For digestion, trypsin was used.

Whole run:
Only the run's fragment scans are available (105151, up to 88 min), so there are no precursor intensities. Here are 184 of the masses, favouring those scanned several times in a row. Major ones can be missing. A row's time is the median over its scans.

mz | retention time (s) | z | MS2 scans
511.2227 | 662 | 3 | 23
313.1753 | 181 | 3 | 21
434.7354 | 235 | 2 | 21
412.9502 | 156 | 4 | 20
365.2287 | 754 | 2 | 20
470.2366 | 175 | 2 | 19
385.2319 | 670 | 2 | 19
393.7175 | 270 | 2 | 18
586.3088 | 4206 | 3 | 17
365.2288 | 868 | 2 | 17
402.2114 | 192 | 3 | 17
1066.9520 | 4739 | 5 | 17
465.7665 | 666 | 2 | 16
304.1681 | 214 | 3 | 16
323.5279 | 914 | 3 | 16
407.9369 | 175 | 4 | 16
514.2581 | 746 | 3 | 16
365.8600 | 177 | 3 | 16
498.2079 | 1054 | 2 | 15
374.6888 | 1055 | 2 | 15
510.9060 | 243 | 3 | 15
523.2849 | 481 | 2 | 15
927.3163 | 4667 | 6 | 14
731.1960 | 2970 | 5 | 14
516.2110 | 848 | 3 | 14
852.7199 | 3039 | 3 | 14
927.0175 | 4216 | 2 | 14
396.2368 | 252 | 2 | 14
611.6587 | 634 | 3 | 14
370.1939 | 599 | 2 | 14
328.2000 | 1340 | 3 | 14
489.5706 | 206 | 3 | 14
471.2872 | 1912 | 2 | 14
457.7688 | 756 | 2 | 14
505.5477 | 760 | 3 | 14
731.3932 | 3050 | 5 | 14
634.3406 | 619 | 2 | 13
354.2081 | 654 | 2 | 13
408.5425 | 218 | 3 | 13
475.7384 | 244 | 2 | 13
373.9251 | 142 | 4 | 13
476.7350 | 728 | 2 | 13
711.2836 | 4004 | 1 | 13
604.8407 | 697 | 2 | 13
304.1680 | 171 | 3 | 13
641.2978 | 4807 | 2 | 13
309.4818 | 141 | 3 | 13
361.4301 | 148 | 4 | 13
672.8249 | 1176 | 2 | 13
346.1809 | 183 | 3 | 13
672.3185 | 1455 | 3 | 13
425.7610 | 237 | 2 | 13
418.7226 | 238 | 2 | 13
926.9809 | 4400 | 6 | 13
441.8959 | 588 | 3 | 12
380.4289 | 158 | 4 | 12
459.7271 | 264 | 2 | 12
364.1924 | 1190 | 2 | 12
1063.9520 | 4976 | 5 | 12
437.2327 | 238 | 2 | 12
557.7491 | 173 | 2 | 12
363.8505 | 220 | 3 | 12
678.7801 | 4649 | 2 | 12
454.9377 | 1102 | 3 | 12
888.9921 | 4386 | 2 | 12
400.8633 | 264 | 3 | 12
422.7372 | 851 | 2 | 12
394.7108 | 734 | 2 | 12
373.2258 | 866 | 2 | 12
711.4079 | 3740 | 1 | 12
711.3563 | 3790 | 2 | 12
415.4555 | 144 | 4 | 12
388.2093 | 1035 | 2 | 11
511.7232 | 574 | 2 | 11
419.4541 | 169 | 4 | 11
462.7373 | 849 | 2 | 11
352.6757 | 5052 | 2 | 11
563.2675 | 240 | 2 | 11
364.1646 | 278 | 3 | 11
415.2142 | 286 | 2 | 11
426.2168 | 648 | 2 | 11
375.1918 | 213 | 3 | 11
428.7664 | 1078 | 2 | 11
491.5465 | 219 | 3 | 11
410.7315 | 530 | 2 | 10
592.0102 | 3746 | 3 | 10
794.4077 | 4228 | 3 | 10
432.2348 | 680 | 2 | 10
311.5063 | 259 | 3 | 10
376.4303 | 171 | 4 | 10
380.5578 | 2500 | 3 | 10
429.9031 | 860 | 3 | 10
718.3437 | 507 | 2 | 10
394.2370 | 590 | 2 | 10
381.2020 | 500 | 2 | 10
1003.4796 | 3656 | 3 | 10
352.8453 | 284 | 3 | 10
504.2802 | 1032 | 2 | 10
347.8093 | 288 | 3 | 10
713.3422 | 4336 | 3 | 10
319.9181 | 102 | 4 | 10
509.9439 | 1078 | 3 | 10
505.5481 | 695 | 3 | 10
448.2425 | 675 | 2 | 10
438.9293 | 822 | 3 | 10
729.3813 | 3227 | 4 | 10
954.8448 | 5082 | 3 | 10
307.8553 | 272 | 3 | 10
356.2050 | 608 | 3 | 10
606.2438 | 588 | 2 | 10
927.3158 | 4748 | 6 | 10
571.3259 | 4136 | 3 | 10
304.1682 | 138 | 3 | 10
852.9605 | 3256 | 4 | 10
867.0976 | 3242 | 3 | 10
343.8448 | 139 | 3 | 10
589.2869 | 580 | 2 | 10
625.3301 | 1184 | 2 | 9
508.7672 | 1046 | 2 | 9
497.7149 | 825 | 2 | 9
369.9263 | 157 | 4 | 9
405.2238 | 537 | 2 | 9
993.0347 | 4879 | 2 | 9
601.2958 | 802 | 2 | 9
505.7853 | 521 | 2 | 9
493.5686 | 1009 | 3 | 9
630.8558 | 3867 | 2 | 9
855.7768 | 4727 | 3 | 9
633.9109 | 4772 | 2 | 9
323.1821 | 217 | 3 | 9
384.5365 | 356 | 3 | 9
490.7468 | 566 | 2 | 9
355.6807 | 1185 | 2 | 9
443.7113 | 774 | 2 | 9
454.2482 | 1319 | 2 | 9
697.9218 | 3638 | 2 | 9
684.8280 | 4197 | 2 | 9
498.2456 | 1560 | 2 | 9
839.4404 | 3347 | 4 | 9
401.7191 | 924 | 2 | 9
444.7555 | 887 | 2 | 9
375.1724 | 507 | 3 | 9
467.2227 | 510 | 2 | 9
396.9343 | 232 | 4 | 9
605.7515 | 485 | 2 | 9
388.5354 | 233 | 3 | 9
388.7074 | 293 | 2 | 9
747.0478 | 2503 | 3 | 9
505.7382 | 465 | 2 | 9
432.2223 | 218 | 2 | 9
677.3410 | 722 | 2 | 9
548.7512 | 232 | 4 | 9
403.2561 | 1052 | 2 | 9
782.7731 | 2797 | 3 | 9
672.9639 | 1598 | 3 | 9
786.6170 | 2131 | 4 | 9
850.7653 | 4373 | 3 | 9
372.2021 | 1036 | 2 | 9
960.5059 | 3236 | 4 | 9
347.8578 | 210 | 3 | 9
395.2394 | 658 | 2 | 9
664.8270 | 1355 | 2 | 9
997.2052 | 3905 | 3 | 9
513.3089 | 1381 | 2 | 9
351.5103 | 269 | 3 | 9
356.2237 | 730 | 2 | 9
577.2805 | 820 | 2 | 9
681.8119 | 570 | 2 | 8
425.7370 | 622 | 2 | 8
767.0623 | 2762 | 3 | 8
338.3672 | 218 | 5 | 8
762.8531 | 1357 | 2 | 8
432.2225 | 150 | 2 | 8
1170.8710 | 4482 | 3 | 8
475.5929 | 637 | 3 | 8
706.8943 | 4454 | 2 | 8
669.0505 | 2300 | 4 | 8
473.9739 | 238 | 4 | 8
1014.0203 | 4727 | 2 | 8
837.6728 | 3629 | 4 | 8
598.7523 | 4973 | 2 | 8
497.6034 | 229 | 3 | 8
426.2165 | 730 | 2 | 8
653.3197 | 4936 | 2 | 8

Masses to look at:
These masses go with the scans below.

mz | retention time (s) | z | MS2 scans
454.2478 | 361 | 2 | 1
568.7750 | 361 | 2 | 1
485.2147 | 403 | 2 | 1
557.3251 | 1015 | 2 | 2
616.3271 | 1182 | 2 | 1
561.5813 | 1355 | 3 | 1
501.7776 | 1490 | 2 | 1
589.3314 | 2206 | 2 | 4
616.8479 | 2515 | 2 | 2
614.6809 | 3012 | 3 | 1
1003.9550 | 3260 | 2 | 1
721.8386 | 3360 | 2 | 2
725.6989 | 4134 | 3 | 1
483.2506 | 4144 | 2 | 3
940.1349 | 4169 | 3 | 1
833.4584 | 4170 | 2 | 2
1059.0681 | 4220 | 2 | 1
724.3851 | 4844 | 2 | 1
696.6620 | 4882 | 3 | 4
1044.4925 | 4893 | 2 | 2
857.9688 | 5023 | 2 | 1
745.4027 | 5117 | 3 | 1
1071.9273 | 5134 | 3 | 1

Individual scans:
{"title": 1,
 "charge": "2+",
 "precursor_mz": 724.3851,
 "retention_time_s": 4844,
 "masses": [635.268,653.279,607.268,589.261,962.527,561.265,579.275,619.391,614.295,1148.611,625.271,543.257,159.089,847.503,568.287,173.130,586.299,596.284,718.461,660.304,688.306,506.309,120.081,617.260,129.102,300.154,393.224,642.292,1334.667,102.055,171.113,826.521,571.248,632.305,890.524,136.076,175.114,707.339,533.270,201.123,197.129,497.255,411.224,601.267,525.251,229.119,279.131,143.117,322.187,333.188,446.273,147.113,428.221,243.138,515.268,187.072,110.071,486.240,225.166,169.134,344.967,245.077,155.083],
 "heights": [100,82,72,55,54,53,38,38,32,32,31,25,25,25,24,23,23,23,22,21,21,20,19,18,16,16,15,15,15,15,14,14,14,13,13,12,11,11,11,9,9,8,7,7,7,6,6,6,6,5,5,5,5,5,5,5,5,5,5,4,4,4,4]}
Peak annotations: 102.055 (imm E), 120.081 (imm F), 143.117 (a2), 159.089 (imm W), 171.113 (b2), 300.154 (b3), 322.187 (y2), 393.224 (y3), 486.240 (b4), 506.309 (y4), 601.267 (b5), 619.391 (y5), 718.461 (y6), 847.503 (y7), 962.527 (y8), 1148.611 (y9), 1334.667 (y11)
Best match: LGEWDEVLLAFR - 0.99

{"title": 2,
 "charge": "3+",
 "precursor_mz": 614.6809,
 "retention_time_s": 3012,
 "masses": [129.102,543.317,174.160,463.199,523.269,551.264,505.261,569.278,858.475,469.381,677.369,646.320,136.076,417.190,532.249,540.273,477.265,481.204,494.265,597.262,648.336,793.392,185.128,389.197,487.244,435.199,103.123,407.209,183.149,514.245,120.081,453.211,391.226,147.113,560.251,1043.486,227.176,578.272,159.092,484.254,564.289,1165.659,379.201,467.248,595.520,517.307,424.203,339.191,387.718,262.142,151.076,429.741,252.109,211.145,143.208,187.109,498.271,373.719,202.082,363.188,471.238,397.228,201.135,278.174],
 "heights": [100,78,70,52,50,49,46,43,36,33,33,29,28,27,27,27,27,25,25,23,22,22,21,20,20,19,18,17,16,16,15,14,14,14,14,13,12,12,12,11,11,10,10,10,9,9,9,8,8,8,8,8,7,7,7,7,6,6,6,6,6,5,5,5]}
Peak annotations: 129.102 (y1-H2O), 147.113 (y1), 159.092 (imm W), 185.128 (b2), 262.142 (y2), 339.191 (b6 2+), 379.201 (b7-NH3 2+), 387.718 (b7 2+), 429.741 (y7 2+), 648.336 (y5), 677.369 (b6), 858.475 (y7), 1165.659 (y10)
Best match: LALQHNPPLPIWSLDK - 0.90

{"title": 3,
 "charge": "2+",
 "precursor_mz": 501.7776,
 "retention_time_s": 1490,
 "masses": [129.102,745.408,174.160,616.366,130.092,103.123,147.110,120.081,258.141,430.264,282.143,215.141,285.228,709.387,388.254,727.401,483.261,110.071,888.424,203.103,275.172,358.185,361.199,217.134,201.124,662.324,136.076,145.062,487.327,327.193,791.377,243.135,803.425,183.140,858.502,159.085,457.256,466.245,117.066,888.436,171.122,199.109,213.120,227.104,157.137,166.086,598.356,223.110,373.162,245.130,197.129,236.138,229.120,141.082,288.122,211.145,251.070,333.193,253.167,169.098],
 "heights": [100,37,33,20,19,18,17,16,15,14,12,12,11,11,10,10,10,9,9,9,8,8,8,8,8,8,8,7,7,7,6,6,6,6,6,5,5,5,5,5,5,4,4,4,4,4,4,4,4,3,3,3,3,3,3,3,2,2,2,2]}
Peak annotations: 117.066 (a2), 129.102 (y1-H2O), 145.062 (b2), 258.141 (b3), 275.172 (y2), 388.254 (y3), 487.327 (y4), 598.356 (y5-H2O), 616.366 (y5), 727.401 (y6-H2O), 745.408 (y6), 858.502 (y7)
Best match: SGLEEVLQK - 0.99

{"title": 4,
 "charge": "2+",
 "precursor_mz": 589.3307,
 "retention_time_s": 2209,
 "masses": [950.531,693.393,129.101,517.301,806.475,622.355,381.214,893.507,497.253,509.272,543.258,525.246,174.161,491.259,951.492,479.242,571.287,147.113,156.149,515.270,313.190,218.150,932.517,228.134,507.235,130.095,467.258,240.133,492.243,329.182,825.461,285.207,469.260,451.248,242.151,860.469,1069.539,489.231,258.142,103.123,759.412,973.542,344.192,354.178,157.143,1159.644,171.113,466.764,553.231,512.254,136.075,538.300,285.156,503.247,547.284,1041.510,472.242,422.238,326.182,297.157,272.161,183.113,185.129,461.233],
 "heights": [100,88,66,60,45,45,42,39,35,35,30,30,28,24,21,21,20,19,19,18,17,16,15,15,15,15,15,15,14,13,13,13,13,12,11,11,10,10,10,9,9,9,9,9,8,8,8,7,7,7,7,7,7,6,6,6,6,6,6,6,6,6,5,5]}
Peak annotations: 129.101 (y1-H2O), 136.075 (imm Y), 147.113 (y1), 171.113 (int. GL), 185.129 (int. LA), 218.150 (y2), 228.134 (b3), 242.151 (int. IQ), 272.161 (int. SLA), 285.156 (b4), 329.182 (int. GSLA), 354.178 (b5-H2O), 381.214 (y3), 466.764 (y9-H2O 2+), 467.258 (b6-H2O), 491.259 (y4-H2O), 492.243 (y4-NH3), 509.272 (y4), 538.300 (b7-H2O), 622.355 (y5), 693.393 (y6), 806.475 (y7), 893.507 (y8), 932.517 (y9-H2O), 950.531 (y9)
Best match: GGLGSLAIQYAK - 0.99

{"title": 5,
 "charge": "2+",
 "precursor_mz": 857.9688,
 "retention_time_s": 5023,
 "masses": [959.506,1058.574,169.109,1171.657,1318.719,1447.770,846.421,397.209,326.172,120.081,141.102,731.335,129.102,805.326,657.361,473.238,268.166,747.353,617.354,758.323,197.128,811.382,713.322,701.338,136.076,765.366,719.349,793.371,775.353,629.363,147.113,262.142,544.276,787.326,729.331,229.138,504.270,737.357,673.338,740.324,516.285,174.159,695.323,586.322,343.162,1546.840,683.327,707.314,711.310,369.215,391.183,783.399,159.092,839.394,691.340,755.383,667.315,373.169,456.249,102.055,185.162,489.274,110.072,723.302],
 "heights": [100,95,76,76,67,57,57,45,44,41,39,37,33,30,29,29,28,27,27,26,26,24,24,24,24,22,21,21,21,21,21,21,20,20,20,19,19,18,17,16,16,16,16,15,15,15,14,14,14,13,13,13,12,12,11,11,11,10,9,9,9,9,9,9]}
Peak annotations: 102.055 (imm E), 120.081 (imm F), 129.102 (y1-H2O), 141.102 (a2), 147.113 (y1), 197.128 (int. PV), 262.142 (y2), 268.166 (b3), 326.172 (int. PVE), 343.162 (int. LND), 369.215 (a4), 373.169 (y3-H2O), 391.183 (y3), 397.209 (b4), 456.249 (int. LNDL), 473.238 (int. PVEF), 489.274 (int. VEFL), 504.270 (y4), 516.285 (a5), 544.276 (b5), 586.322 (int. PVEFL), 617.354 (y5), 629.363 (a6), 657.361 (b6), 846.421 (y7), 959.506 (y8), 1058.574 (y9), 1171.657 (y10), 1318.719 (y11), 1447.770 (y12), 1546.840 (y13)
Best match: APVEFLVLNDLLEDK - 0.99

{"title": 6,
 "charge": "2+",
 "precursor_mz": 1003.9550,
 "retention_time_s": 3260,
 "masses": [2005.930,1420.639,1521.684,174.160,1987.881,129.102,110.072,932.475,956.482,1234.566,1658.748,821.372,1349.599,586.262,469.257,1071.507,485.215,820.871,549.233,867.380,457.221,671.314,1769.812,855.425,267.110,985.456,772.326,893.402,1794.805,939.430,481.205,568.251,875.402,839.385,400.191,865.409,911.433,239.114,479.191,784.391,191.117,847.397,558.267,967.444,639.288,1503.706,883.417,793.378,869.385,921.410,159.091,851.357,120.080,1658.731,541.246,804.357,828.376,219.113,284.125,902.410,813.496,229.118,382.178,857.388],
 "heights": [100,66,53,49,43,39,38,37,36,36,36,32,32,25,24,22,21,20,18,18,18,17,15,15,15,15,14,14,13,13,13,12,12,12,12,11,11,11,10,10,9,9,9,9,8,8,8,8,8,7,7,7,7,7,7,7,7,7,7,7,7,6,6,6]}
Peak annotations: 110.072 (imm H), 120.080 (imm F), 191.117 (a2), 219.113 (b2), 239.114 (int. HT), 267.110 (int. EH), 457.221 (a4), 469.257 (y3), 485.215 (b4), 558.267 (a5), 568.251 (b5-H2O), 586.262 (b5), 639.288 (b6-H2O), 671.314 (y5), 772.326 (b7), 784.391 (y6), 820.871 (y14-H2O 2+), 821.372 (y14-NH3 2+), 855.425 (y7), 956.482 (y8), 1071.507 (y9), 1234.566 (y10), 1349.599 (y11), 1420.639 (y12), 1521.684 (y13), 1658.748 (y14)
Best match: AFEHTADYDTAISDFFR via the M+1 peak - 0.99

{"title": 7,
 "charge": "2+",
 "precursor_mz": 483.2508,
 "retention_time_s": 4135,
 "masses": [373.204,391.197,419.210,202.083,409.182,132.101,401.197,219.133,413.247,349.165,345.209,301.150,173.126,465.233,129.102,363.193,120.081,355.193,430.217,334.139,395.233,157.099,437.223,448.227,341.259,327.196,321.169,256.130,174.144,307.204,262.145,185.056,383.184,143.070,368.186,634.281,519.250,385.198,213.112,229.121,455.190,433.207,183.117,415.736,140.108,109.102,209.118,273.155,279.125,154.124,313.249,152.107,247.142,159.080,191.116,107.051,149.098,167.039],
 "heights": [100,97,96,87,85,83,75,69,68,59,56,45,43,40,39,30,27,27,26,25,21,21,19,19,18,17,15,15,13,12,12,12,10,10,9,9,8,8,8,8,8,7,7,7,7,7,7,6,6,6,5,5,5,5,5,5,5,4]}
Peak annotations: 120.081 (imm F), 132.101 (y1), 185.056 (b2-NH3), 202.083 (b2), 219.133 (y2), 273.155 (a3), 301.150 (b3), 334.139 (int. FAD), 433.207 (int. VFAD), 519.250 (b5), 634.281 (b6)
Best match: SNVFADLSL - 0.99

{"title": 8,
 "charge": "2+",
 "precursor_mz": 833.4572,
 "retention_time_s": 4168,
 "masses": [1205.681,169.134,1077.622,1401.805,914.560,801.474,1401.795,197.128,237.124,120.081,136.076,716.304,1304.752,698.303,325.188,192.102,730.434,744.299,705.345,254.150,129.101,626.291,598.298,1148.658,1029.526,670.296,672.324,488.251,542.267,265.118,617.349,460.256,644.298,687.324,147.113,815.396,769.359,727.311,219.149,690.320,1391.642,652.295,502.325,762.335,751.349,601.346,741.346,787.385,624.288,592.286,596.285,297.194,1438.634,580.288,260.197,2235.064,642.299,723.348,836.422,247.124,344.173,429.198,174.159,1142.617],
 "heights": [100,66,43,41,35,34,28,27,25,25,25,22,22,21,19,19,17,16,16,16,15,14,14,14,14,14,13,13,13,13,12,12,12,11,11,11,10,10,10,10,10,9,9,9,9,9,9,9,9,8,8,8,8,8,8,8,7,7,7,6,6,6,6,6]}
Peak annotations: 129.101 (y1-H2O), 136.076 (imm Y), 147.113 (y1), 237.124 (a2), 254.150 (int. PVG), 260.197 (y2), 265.118 (b2), 325.188 (int. PVGA), 429.198 (int. AIDE), 488.251 (int. PVGAY), 502.325 (y4), 617.349 (y5), 730.434 (y6), 801.474 (y7), 914.560 (y8), 1077.622 (y9), 1148.658 (y10), 1205.681 (y11), 1304.752 (y12), 1401.795 (y13)
Best match: YTPVGAYLAIDEIIK - 0.99

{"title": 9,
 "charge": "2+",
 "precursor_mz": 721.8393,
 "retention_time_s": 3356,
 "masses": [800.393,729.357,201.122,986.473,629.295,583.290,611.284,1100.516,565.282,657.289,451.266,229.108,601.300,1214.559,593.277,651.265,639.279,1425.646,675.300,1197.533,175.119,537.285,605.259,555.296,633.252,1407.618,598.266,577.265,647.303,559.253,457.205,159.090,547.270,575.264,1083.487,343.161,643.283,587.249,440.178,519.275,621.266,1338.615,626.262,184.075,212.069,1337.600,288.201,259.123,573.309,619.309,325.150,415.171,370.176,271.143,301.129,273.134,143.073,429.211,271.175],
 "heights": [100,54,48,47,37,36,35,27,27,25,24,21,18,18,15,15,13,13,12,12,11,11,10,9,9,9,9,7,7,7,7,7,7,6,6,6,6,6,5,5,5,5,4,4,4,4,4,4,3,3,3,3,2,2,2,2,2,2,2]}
Peak annotations: 159.090 (imm W), 175.119 (y1), 201.122 (a2), 271.175 (y2-NH3), 273.134 (int. NW-CO), 288.201 (y2), 301.129 (int. NW), 325.150 (b3-H2O), 343.161 (b3), 415.171 (int. NNW), 429.211 (a4), 440.178 (b4-NH3), 451.266 (y3), 457.205 (b4), 626.262 (b5-NH3), 643.283 (b5), 729.357 (y5), 800.393 (y6), 986.473 (y7), 1083.487 (y8-NH3), 1100.516 (y8), 1197.533 (y9-NH3), 1214.559 (y9)
Best match: DLNNWAYDYLR - 0.99

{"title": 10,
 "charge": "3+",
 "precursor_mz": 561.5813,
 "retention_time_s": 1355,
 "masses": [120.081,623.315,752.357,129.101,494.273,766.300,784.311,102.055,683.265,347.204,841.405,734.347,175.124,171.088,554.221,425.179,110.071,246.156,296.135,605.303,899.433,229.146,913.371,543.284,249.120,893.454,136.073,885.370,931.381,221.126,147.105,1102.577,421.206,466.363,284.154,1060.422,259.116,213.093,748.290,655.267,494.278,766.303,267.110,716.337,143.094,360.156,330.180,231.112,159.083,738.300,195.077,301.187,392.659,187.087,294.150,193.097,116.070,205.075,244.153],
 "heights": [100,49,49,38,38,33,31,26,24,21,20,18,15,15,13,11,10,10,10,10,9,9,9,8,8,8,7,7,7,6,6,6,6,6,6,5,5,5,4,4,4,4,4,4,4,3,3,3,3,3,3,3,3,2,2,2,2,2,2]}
Peak annotations: 102.055 (imm E), 110.071 (imm H), 120.081 (imm F), 213.093 (b4 2+), 246.156 (y2), 267.110 (int. HE), 296.135 (b3), 330.180 (y3-NH3), 347.204 (y3), 392.659 (b7 2+), 425.179 (b4), 494.273 (y4), 554.221 (b5), 605.303 (y5-H2O), 623.315 (y5), 655.267 (a6), 683.265 (b6), 734.347 (y6-H2O), 752.357 (y6), 766.300 (b7-H2O), 784.311 (b7), 899.433 (y7), 913.371 (b8-H2O), 931.381 (b8), 1060.422 (b9)
Best match: SAHEEETFEEFTAR - 0.99

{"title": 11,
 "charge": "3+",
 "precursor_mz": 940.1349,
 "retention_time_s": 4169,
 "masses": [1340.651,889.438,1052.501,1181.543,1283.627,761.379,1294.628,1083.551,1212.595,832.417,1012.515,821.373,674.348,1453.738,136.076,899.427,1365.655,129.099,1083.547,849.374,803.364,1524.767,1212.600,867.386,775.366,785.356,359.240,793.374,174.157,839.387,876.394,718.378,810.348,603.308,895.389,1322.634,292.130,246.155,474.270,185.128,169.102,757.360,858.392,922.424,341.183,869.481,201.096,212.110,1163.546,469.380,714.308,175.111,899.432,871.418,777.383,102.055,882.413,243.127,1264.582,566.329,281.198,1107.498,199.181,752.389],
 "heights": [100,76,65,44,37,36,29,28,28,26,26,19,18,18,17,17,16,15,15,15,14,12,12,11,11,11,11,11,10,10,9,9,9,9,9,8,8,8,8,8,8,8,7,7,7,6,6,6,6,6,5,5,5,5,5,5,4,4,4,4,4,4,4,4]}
Peak annotations: 102.055 (imm E), 136.076 (imm Y), 185.128 (int. IA), 199.181 (a2), 246.155 (y2), 292.130 (int. YGA), 359.240 (y3), 474.270 (y4), 566.329 (b6), 603.308 (y5), 674.348 (y6), 752.389 (b8), 761.379 (y7), 832.417 (y8), 889.438 (y9), 899.427 (b9), 1012.515 (b10), 1052.501 (y10), 1083.551 (b11), 1181.543 (y11), 1212.595 (b12), 1283.627 (b13), 1294.628 (y12), 1322.634 (b14-H2O), 1340.651 (b14), 1365.655 (y13), 1453.738 (b15), 1524.767 (b16)
Best match: IIGPNAGEM[+15.9949]IAEAGLALEYGASAEDIAR - 0.99

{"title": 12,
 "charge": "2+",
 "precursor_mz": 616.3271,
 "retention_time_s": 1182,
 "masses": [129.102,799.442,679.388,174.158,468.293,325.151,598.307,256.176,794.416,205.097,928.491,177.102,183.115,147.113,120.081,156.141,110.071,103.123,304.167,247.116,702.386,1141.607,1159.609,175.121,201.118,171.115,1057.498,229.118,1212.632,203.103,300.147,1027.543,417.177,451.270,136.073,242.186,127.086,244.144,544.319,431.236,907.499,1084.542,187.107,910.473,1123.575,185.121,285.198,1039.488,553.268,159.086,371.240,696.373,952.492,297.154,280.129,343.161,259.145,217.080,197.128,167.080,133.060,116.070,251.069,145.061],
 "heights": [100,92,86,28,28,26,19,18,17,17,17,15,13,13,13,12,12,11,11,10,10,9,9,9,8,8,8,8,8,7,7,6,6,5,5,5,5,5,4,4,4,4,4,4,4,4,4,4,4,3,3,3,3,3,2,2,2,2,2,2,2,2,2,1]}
Peak annotations: 120.081 (imm F), 175.121 (y1), 177.102 (a2), 205.097 (b2), 304.167 (b3), 431.236 (y3), 544.319 (y4), 702.386 (y6), 799.442 (y7), 910.473 (y8-H2O), 928.491 (y8), 1027.543 (y9)
Best match: GFVEPSAIQQR - 0.99

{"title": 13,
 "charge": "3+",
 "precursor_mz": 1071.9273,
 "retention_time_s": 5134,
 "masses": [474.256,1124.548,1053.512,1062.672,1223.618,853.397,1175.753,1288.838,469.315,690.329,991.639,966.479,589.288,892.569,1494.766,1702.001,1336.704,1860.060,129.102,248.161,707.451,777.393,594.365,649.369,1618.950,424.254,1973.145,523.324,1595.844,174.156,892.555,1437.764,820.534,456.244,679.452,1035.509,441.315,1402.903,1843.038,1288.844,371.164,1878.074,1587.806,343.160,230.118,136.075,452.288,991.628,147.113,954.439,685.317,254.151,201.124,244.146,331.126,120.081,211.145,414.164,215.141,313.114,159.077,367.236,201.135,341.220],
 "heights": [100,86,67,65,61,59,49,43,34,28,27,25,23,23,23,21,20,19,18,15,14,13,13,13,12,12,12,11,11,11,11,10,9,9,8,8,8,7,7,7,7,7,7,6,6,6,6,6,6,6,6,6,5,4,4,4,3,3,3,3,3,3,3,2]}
Peak annotations: 129.102 (y1-H2O), 136.075 (imm Y), 147.113 (y1), 159.077 (int. TG), 201.124 (int. SL), 211.145 (int. IP), 215.141 (int. TL), 248.161 (y2), 313.114 (int. NDT-H2O), 331.126 (int. NDT), 341.220 (int. LNI), 343.160 (int. IND), 424.254 (int. PINV), 452.288 (b4-NH3), 456.244 (y4-H2O), 469.315 (b4), 474.256 (y4), 523.324 (b10-NH3 2+), 589.288 (y5), 594.365 (int. PINVVA), 679.452 (b6), 690.329 (y6), 853.397 (y7), 892.555 (b8), 966.479 (y8), 991.628 (b9), 1035.509 (y9-H2O), 1053.512 (y9), 1062.672 (b10), 1124.548 (y10), 1175.753 (b11), 1223.618 (y11), 1288.838 (b12), 1336.704 (y12), 1494.766 (y14), 1618.950 (b15), 1702.001 (b16-H2O), 1860.060 (b18-H2O), 1878.074 (b18), 1973.145 (b19-H2O)
Best match: KLNIPINVVALINDTTGTLVASLYTDPETK - 0.99

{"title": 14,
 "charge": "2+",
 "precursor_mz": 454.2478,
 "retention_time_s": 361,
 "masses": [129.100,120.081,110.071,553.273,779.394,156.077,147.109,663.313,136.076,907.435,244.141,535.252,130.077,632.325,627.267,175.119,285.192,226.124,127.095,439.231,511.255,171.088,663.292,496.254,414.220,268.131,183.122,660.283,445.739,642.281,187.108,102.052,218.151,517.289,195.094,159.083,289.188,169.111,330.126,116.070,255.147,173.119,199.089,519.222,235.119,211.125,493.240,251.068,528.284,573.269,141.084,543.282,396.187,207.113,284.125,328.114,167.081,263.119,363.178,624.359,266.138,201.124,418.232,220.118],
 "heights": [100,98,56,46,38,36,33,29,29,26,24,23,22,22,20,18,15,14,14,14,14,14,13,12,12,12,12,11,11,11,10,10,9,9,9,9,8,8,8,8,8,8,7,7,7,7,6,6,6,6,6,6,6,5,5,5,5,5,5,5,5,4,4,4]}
Peak annotations: 120.081 (imm F), 201.124 (y2-NH3), 218.151 (y2), 289.188 (y3), 418.232 (y4), 445.739 (precursor-NH3 2+), 632.325 (y6), 779.394 (y7)
Best match: KFDVEAAK - 0.99

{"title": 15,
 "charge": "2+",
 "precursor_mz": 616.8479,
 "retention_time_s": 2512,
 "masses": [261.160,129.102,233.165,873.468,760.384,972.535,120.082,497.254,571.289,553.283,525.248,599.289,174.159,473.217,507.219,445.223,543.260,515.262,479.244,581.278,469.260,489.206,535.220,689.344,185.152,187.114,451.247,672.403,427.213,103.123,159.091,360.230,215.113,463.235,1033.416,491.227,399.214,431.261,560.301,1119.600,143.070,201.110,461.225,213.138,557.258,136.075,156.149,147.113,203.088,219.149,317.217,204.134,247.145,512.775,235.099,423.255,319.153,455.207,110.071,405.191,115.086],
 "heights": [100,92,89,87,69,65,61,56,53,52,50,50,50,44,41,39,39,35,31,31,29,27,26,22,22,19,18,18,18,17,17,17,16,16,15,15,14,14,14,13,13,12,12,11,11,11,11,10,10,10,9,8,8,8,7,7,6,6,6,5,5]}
Peak annotations: 120.082 (imm F), 129.102 (y1-H2O), 147.113 (y1), 204.134 (y2), 233.165 (a2), 261.160 (b2), 317.217 (y3), 360.230 (b3), 431.261 (y4), 560.301 (y5), 689.344 (y6), 760.384 (y7), 873.468 (y8), 972.535 (y9), 1119.600 (y10)
Best match: IFVLAEENLGK - 0.99

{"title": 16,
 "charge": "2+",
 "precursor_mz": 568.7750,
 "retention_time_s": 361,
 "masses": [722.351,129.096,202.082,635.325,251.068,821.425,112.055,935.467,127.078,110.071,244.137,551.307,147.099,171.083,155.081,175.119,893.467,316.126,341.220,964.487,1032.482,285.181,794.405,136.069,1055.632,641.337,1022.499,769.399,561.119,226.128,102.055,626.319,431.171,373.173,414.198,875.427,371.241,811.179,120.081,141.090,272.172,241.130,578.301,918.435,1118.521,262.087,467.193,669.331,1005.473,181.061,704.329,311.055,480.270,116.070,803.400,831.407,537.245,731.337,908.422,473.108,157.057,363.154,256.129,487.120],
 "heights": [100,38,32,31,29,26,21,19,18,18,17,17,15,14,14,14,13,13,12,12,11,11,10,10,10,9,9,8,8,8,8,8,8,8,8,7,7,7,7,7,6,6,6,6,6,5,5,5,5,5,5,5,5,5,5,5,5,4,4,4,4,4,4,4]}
Peak annotations: 120.081 (imm F), 175.119 (y1), 202.082 (b2), 316.126 (b3), 578.301 (y5), 635.325 (y6), 722.351 (y7), 821.425 (y8), 918.435 (y9-NH3), 935.467 (y9), 1005.473 (y10-NH3), 1022.499 (y10)
Best match: NSNVSGGQAFR - 0.99

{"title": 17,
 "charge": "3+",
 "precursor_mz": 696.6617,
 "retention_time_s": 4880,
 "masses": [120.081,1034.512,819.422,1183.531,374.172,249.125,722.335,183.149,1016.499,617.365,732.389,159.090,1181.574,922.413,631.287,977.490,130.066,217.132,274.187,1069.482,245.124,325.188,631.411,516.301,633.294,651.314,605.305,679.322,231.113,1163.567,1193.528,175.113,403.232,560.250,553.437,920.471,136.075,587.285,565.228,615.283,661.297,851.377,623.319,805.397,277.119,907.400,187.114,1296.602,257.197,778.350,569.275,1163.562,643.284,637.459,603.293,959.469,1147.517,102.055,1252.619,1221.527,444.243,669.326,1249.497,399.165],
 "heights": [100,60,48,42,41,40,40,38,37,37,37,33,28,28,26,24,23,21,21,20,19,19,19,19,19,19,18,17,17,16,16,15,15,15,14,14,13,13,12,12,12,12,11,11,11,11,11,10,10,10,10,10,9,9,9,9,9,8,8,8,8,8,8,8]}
Peak annotations: 102.055 (a1), 120.081 (imm F), 159.090 (imm W), 249.125 (a2), 274.187 (y2), 277.119 (b2), 374.172 (b3), 403.232 (y3), 560.250 (int. PFEW), 617.365 (y5), 631.287 (int. PFEWA), 732.389 (y6), 819.422 (y7), 907.400 (b7), 920.471 (y8), 977.490 (y9), 1016.499 (y10-H2O), 1034.512 (y10), 1163.567 (y11-H2O), 1181.574 (y11), 1252.619 (y12)
Best match: EFPFEWAFGGTSDTLEVR - 0.99

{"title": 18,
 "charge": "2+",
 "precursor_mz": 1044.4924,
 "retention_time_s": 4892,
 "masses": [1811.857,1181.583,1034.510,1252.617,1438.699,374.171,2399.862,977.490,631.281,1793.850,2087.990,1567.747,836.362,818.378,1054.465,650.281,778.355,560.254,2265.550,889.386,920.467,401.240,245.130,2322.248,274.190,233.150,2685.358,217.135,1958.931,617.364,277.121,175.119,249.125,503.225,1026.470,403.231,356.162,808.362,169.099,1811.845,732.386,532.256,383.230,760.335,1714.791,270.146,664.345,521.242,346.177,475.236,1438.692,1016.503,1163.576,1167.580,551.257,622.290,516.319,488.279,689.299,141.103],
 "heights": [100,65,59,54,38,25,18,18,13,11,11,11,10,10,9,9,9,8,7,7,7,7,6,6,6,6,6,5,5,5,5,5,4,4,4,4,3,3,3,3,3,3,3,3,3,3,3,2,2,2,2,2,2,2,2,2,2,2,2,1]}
Same neutral mass as scan 17, in a different charge state and at about the same time. Shared peaks include scan 17's y3, y5, y6, y8, y9, y10, y11 and y12.
Peak annotations: 175.119 (y1), 217.135 (int. FP-CO), 245.130 (int. FP), 249.125 (a2), 274.190 (y2), 277.121 (b2), 346.177 (a3), 356.162 (b3-H2O), 374.171 (b3), 403.231 (y3), 503.225 (b4-H2O), 516.319 (y4), 521.242 (b4), 560.254 (int. PFEW), 617.364 (y5), 622.290 (a5), 650.281 (b5), 732.386 (y6), 778.355 (int. PFEWAF), 808.362 (a6), 836.362 (b6), 889.386 (b7-H2O), 920.467 (y8), 977.490 (y9), 1016.503 (y10-H2O), 1026.470 (a8), 1034.510 (y10), 1054.465 (b8), 1163.576 (y11-H2O), 1181.583 (y11), 1252.617 (y12), 1438.699 (y13), 1567.747 (y14), 1714.791 (y15), 1793.850 (y16-H2O), 1811.857 (y16), 1958.931 (y17)
Best match: EFPFEWAFGGTSDTLEVR - 0.99

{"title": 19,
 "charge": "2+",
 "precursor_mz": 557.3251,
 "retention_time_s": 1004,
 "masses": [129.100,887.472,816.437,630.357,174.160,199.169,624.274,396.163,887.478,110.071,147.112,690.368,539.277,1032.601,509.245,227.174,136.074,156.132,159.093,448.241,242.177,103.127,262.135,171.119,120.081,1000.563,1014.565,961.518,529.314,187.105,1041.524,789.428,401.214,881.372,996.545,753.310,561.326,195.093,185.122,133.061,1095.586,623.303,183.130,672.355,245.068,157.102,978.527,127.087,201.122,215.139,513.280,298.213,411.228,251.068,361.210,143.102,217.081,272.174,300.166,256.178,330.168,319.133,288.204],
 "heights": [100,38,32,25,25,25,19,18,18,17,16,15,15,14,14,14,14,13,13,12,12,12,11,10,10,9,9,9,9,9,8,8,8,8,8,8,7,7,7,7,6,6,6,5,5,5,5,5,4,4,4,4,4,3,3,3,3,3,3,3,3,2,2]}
Peak annotations: 159.093 (imm W), 227.174 (b2), 298.213 (b3), 401.214 (y3), 513.280 (int. WTKP), 529.314 (y4), 630.357 (y5), 816.437 (y6), 887.472 (y7), 1000.563 (y8)
Best match: LLAWTKPER - 0.99

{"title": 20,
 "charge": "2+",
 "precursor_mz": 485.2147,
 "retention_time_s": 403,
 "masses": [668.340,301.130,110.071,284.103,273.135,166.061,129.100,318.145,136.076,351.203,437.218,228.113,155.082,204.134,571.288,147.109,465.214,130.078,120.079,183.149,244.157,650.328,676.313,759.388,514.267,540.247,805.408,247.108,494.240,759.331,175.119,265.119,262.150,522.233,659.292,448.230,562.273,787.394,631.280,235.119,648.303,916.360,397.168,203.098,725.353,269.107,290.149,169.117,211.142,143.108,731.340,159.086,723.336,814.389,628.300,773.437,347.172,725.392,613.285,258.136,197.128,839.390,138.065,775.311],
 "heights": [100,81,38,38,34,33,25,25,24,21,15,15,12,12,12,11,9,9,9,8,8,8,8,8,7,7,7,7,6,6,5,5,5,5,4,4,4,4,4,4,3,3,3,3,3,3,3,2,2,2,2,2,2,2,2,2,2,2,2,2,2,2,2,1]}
Peak annotations: 136.076 (imm Y), 175.119 (y1), 262.150 (y2), 265.119 (a2), 448.230 (y3), 562.273 (y4), 659.292 (y5-NH3), 676.313 (y5)
Best match: EYNNWSR via the M+1 peak - 0.90

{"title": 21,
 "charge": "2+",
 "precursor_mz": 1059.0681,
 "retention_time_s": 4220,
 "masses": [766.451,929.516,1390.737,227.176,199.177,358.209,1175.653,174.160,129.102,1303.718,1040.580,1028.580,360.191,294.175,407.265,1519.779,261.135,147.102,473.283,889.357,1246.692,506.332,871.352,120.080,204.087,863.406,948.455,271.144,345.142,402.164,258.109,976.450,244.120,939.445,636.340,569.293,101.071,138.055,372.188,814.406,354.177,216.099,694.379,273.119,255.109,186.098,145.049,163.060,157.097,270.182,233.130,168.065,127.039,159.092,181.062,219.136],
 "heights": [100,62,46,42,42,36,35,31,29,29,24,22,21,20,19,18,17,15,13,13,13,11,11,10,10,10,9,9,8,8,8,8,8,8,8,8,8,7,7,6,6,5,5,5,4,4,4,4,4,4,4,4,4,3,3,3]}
Peak annotations: 101.071 (imm Q), 120.080 (imm F), 129.102 (y1-H2O), 157.097 (int. VG), 199.177 (a2), 216.099 (int. SQ), 227.176 (b2), 255.109 (int. GSQ-H2O), 258.109 (int. QE), 270.182 (int. IVG), 273.119 (int. GSQ), 345.142 (int. SQE), 360.191 (int. VYP), 372.188 (int. VGSQ), 402.164 (int. GSQE), 407.265 (y3), 506.332 (y4), 766.451 (y6), 929.516 (y7), 1028.580 (y8), 1175.653 (y9), 1246.692 (y10), 1303.718 (y11), 1390.737 (y12), 1519.779 (y13)
Best match: LIVGSQESGAFVYPYVIFK - 0.99

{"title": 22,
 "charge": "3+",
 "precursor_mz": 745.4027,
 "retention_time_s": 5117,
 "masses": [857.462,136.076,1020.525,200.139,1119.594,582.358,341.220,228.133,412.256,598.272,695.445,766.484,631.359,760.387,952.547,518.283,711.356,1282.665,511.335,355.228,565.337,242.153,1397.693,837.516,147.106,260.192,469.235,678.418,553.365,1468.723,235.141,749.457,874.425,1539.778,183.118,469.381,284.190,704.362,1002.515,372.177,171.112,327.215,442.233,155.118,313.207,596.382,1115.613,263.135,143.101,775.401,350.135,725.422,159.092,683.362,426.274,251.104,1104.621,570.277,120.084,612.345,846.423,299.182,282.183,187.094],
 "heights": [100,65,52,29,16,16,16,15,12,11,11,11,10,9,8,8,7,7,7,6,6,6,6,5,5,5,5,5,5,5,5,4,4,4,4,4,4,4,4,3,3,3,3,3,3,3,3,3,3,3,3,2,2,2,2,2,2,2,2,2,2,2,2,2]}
Peak annotations: 136.076 (imm Y), 171.112 (int. AV), 200.139 (a2), 228.133 (b2), 341.220 (b3), 350.135 (int. ADY), 372.177 (int. EIE), 412.256 (b4), 518.283 (y4), 565.337 (b6-NH3), 582.358 (b6), 598.272 (int. PEIEE), 631.359 (y5), 678.418 (b7-NH3), 695.445 (b7), 711.356 (int. PEIEEL), 749.457 (b8-NH3), 766.484 (b8), 837.516 (b9), 857.462 (y7), 952.547 (b10), 1002.515 (y8-H2O), 1020.525 (y8), 1115.613 (b11), 1119.594 (y9), 1282.665 (y10), 1397.693 (y11), 1468.723 (y12)
Best match: NLLAVAIAADYVYPEIEELK - 0.99

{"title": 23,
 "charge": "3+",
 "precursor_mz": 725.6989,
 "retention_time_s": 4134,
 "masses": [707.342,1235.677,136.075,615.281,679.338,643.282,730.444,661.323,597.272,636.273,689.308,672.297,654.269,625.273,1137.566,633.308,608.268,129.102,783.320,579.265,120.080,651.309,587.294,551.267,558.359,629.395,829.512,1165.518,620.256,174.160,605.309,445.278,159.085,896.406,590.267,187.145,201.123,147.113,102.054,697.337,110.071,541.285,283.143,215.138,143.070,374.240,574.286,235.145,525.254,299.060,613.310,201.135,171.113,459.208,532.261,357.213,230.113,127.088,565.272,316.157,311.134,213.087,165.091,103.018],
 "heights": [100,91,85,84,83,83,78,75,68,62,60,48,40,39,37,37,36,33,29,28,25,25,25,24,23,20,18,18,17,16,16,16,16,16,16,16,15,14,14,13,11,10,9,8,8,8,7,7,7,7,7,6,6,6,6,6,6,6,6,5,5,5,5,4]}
Peak annotations: 102.054 (imm E), 129.102 (y1-H2O), 136.075 (imm Y), 147.113 (y1), 171.113 (a2), 357.213 (y3-NH3), 374.240 (y3), 445.278 (y4), 558.359 (y5), 605.309 (y16 3+), 620.256 (b5), 629.395 (y6), 730.444 (y7), 783.320 (b6), 829.512 (y8), 896.406 (b7), 1165.518 (b10-H2O)
Best match: PTYEEYLGTEYVTAIANLK - 0.99

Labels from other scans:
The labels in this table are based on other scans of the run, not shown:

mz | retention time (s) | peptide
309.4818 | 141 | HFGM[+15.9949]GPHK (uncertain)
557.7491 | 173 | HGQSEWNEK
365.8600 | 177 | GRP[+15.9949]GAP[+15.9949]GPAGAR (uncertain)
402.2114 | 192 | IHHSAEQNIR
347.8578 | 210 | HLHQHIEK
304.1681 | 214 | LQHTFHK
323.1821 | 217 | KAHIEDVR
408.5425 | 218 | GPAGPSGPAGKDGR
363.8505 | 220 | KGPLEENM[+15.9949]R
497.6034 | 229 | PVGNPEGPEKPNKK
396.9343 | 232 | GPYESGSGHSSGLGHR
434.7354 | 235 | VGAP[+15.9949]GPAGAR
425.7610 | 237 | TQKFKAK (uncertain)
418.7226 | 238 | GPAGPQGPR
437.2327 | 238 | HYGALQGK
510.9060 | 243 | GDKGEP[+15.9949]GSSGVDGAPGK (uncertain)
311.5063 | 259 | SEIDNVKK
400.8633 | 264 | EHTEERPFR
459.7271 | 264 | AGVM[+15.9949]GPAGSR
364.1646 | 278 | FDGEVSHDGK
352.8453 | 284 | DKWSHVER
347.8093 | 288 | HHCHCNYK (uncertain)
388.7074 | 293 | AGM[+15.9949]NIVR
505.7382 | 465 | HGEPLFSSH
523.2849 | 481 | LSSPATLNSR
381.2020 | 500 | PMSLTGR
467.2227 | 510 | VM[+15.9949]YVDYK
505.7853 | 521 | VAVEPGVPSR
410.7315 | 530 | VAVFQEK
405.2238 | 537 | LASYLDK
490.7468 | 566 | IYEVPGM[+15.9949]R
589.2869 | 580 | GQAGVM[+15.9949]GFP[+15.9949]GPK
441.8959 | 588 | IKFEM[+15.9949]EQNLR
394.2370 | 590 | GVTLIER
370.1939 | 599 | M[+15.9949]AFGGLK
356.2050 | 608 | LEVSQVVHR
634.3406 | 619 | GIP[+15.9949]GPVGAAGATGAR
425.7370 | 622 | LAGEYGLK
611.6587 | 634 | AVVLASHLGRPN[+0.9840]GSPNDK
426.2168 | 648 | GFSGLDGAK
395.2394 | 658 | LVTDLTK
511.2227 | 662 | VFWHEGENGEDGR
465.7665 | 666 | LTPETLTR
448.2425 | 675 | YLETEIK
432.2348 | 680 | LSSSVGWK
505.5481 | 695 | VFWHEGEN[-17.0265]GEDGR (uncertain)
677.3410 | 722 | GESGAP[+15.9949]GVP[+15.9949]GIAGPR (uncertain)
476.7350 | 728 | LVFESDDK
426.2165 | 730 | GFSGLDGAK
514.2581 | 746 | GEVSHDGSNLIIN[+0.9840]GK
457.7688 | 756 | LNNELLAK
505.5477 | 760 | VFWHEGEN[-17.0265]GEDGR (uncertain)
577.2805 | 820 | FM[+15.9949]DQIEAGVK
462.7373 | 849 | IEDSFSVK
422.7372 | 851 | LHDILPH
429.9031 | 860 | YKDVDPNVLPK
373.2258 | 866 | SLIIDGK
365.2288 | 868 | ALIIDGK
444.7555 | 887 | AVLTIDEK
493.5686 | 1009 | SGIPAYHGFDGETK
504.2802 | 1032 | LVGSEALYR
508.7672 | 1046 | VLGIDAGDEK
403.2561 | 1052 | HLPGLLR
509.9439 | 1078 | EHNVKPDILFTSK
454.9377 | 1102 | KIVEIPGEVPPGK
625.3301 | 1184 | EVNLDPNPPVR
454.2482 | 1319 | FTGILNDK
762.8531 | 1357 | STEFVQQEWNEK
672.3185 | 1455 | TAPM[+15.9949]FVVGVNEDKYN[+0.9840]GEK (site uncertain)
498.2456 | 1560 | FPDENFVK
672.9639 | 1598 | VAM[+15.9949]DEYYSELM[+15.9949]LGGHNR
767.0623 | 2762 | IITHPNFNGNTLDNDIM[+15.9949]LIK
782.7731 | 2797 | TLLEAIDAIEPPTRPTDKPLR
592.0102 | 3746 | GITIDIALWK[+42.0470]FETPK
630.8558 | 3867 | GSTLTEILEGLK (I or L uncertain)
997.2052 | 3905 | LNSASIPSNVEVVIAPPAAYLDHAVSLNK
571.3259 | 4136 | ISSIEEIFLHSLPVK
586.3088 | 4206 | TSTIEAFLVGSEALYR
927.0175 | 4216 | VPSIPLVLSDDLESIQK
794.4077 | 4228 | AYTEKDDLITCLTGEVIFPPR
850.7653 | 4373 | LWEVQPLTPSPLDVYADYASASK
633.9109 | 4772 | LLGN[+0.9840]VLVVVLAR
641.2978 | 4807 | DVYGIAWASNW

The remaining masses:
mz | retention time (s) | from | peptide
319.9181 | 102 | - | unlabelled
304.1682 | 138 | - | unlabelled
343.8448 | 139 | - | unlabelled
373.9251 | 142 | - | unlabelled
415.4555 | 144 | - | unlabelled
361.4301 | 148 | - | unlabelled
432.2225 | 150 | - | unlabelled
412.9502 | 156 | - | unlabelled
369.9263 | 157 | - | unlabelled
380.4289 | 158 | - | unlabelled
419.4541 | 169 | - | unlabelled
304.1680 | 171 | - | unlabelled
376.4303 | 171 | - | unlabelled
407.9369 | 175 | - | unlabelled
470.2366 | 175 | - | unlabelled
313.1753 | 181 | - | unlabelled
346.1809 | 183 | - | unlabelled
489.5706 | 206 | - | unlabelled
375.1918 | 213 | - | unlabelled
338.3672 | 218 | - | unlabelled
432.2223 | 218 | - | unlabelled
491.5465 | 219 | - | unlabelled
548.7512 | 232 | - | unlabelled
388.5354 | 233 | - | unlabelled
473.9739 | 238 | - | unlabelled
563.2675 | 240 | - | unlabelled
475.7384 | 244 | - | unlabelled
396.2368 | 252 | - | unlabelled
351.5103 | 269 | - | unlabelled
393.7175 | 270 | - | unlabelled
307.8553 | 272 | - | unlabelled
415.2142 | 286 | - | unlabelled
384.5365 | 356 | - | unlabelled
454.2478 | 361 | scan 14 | KFDVEAAK
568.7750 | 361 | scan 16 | NSNVSGGQAFR
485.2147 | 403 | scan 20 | EYNNWSR via the M+1 peak
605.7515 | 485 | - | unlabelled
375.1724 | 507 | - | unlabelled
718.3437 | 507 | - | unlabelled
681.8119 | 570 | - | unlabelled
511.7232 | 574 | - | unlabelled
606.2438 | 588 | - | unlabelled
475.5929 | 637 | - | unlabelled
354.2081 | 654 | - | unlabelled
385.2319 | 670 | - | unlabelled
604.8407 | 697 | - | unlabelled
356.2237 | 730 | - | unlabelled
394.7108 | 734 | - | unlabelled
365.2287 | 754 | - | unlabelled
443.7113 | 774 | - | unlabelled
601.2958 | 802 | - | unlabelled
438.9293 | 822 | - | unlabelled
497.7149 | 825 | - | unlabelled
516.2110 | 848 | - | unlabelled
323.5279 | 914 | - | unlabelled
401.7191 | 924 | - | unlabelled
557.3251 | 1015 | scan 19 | LLAWTKPER
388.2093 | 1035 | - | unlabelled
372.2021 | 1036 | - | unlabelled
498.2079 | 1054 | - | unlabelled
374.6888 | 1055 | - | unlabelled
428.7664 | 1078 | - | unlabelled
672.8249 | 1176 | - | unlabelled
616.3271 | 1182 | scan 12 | GFVEPSAIQQR
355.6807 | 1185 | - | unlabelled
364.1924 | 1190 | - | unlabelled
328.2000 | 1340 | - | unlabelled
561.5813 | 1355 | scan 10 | SAHEEETFEEFTAR
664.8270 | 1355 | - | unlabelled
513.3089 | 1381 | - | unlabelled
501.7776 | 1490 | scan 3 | SGLEEVLQK
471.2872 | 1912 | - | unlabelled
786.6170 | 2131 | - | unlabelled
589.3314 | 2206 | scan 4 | GGLGSLAIQYAK
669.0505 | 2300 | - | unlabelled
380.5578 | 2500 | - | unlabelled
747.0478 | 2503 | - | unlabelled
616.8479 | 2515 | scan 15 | IFVLAEENLGK
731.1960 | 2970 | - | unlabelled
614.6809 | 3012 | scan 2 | LALQHNPPLPIWSLDK
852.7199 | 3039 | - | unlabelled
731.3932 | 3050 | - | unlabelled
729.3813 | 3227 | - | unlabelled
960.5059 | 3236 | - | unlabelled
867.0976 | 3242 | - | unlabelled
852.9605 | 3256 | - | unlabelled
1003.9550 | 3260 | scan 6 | AFEHTADYDTAISDFFR via the M+1 peak
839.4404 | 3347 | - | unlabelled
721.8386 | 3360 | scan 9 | DLNNWAYDYLR
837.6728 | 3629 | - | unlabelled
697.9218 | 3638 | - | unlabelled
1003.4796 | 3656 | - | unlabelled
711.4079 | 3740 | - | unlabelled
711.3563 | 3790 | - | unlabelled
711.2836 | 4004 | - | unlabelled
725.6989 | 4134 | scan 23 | PTYEEYLGTEYVTAIANLK
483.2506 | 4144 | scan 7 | SNVFADLSL
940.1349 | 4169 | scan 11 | IIGPNAGEM[+15.9949]IAEAGLALEYGASAEDIAR
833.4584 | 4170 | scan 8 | YTPVGAYLAIDEIIK
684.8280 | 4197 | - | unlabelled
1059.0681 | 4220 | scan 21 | LIVGSQESGAFVYPYVIFK
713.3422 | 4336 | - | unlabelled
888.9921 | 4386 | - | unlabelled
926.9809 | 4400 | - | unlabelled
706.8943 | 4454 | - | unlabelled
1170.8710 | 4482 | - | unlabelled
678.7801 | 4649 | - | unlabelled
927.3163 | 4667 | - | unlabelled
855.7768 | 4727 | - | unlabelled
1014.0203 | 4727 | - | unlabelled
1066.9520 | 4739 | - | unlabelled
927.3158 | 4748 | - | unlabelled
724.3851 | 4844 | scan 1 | LGEWDEVLLAFR
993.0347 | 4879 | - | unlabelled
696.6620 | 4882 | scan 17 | EFPFEWAFGGTSDTLEVR
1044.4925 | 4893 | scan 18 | EFPFEWAFGGTSDTLEVR
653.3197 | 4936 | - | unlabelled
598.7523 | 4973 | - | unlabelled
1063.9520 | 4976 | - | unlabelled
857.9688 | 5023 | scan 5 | APVEFLVLNDLLEDK
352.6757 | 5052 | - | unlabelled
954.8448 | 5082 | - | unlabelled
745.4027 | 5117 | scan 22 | NLLAVAIAADYVYPEIEELK
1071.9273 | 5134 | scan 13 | KLNIPINVVALINDTTGTLVASLYTDPETK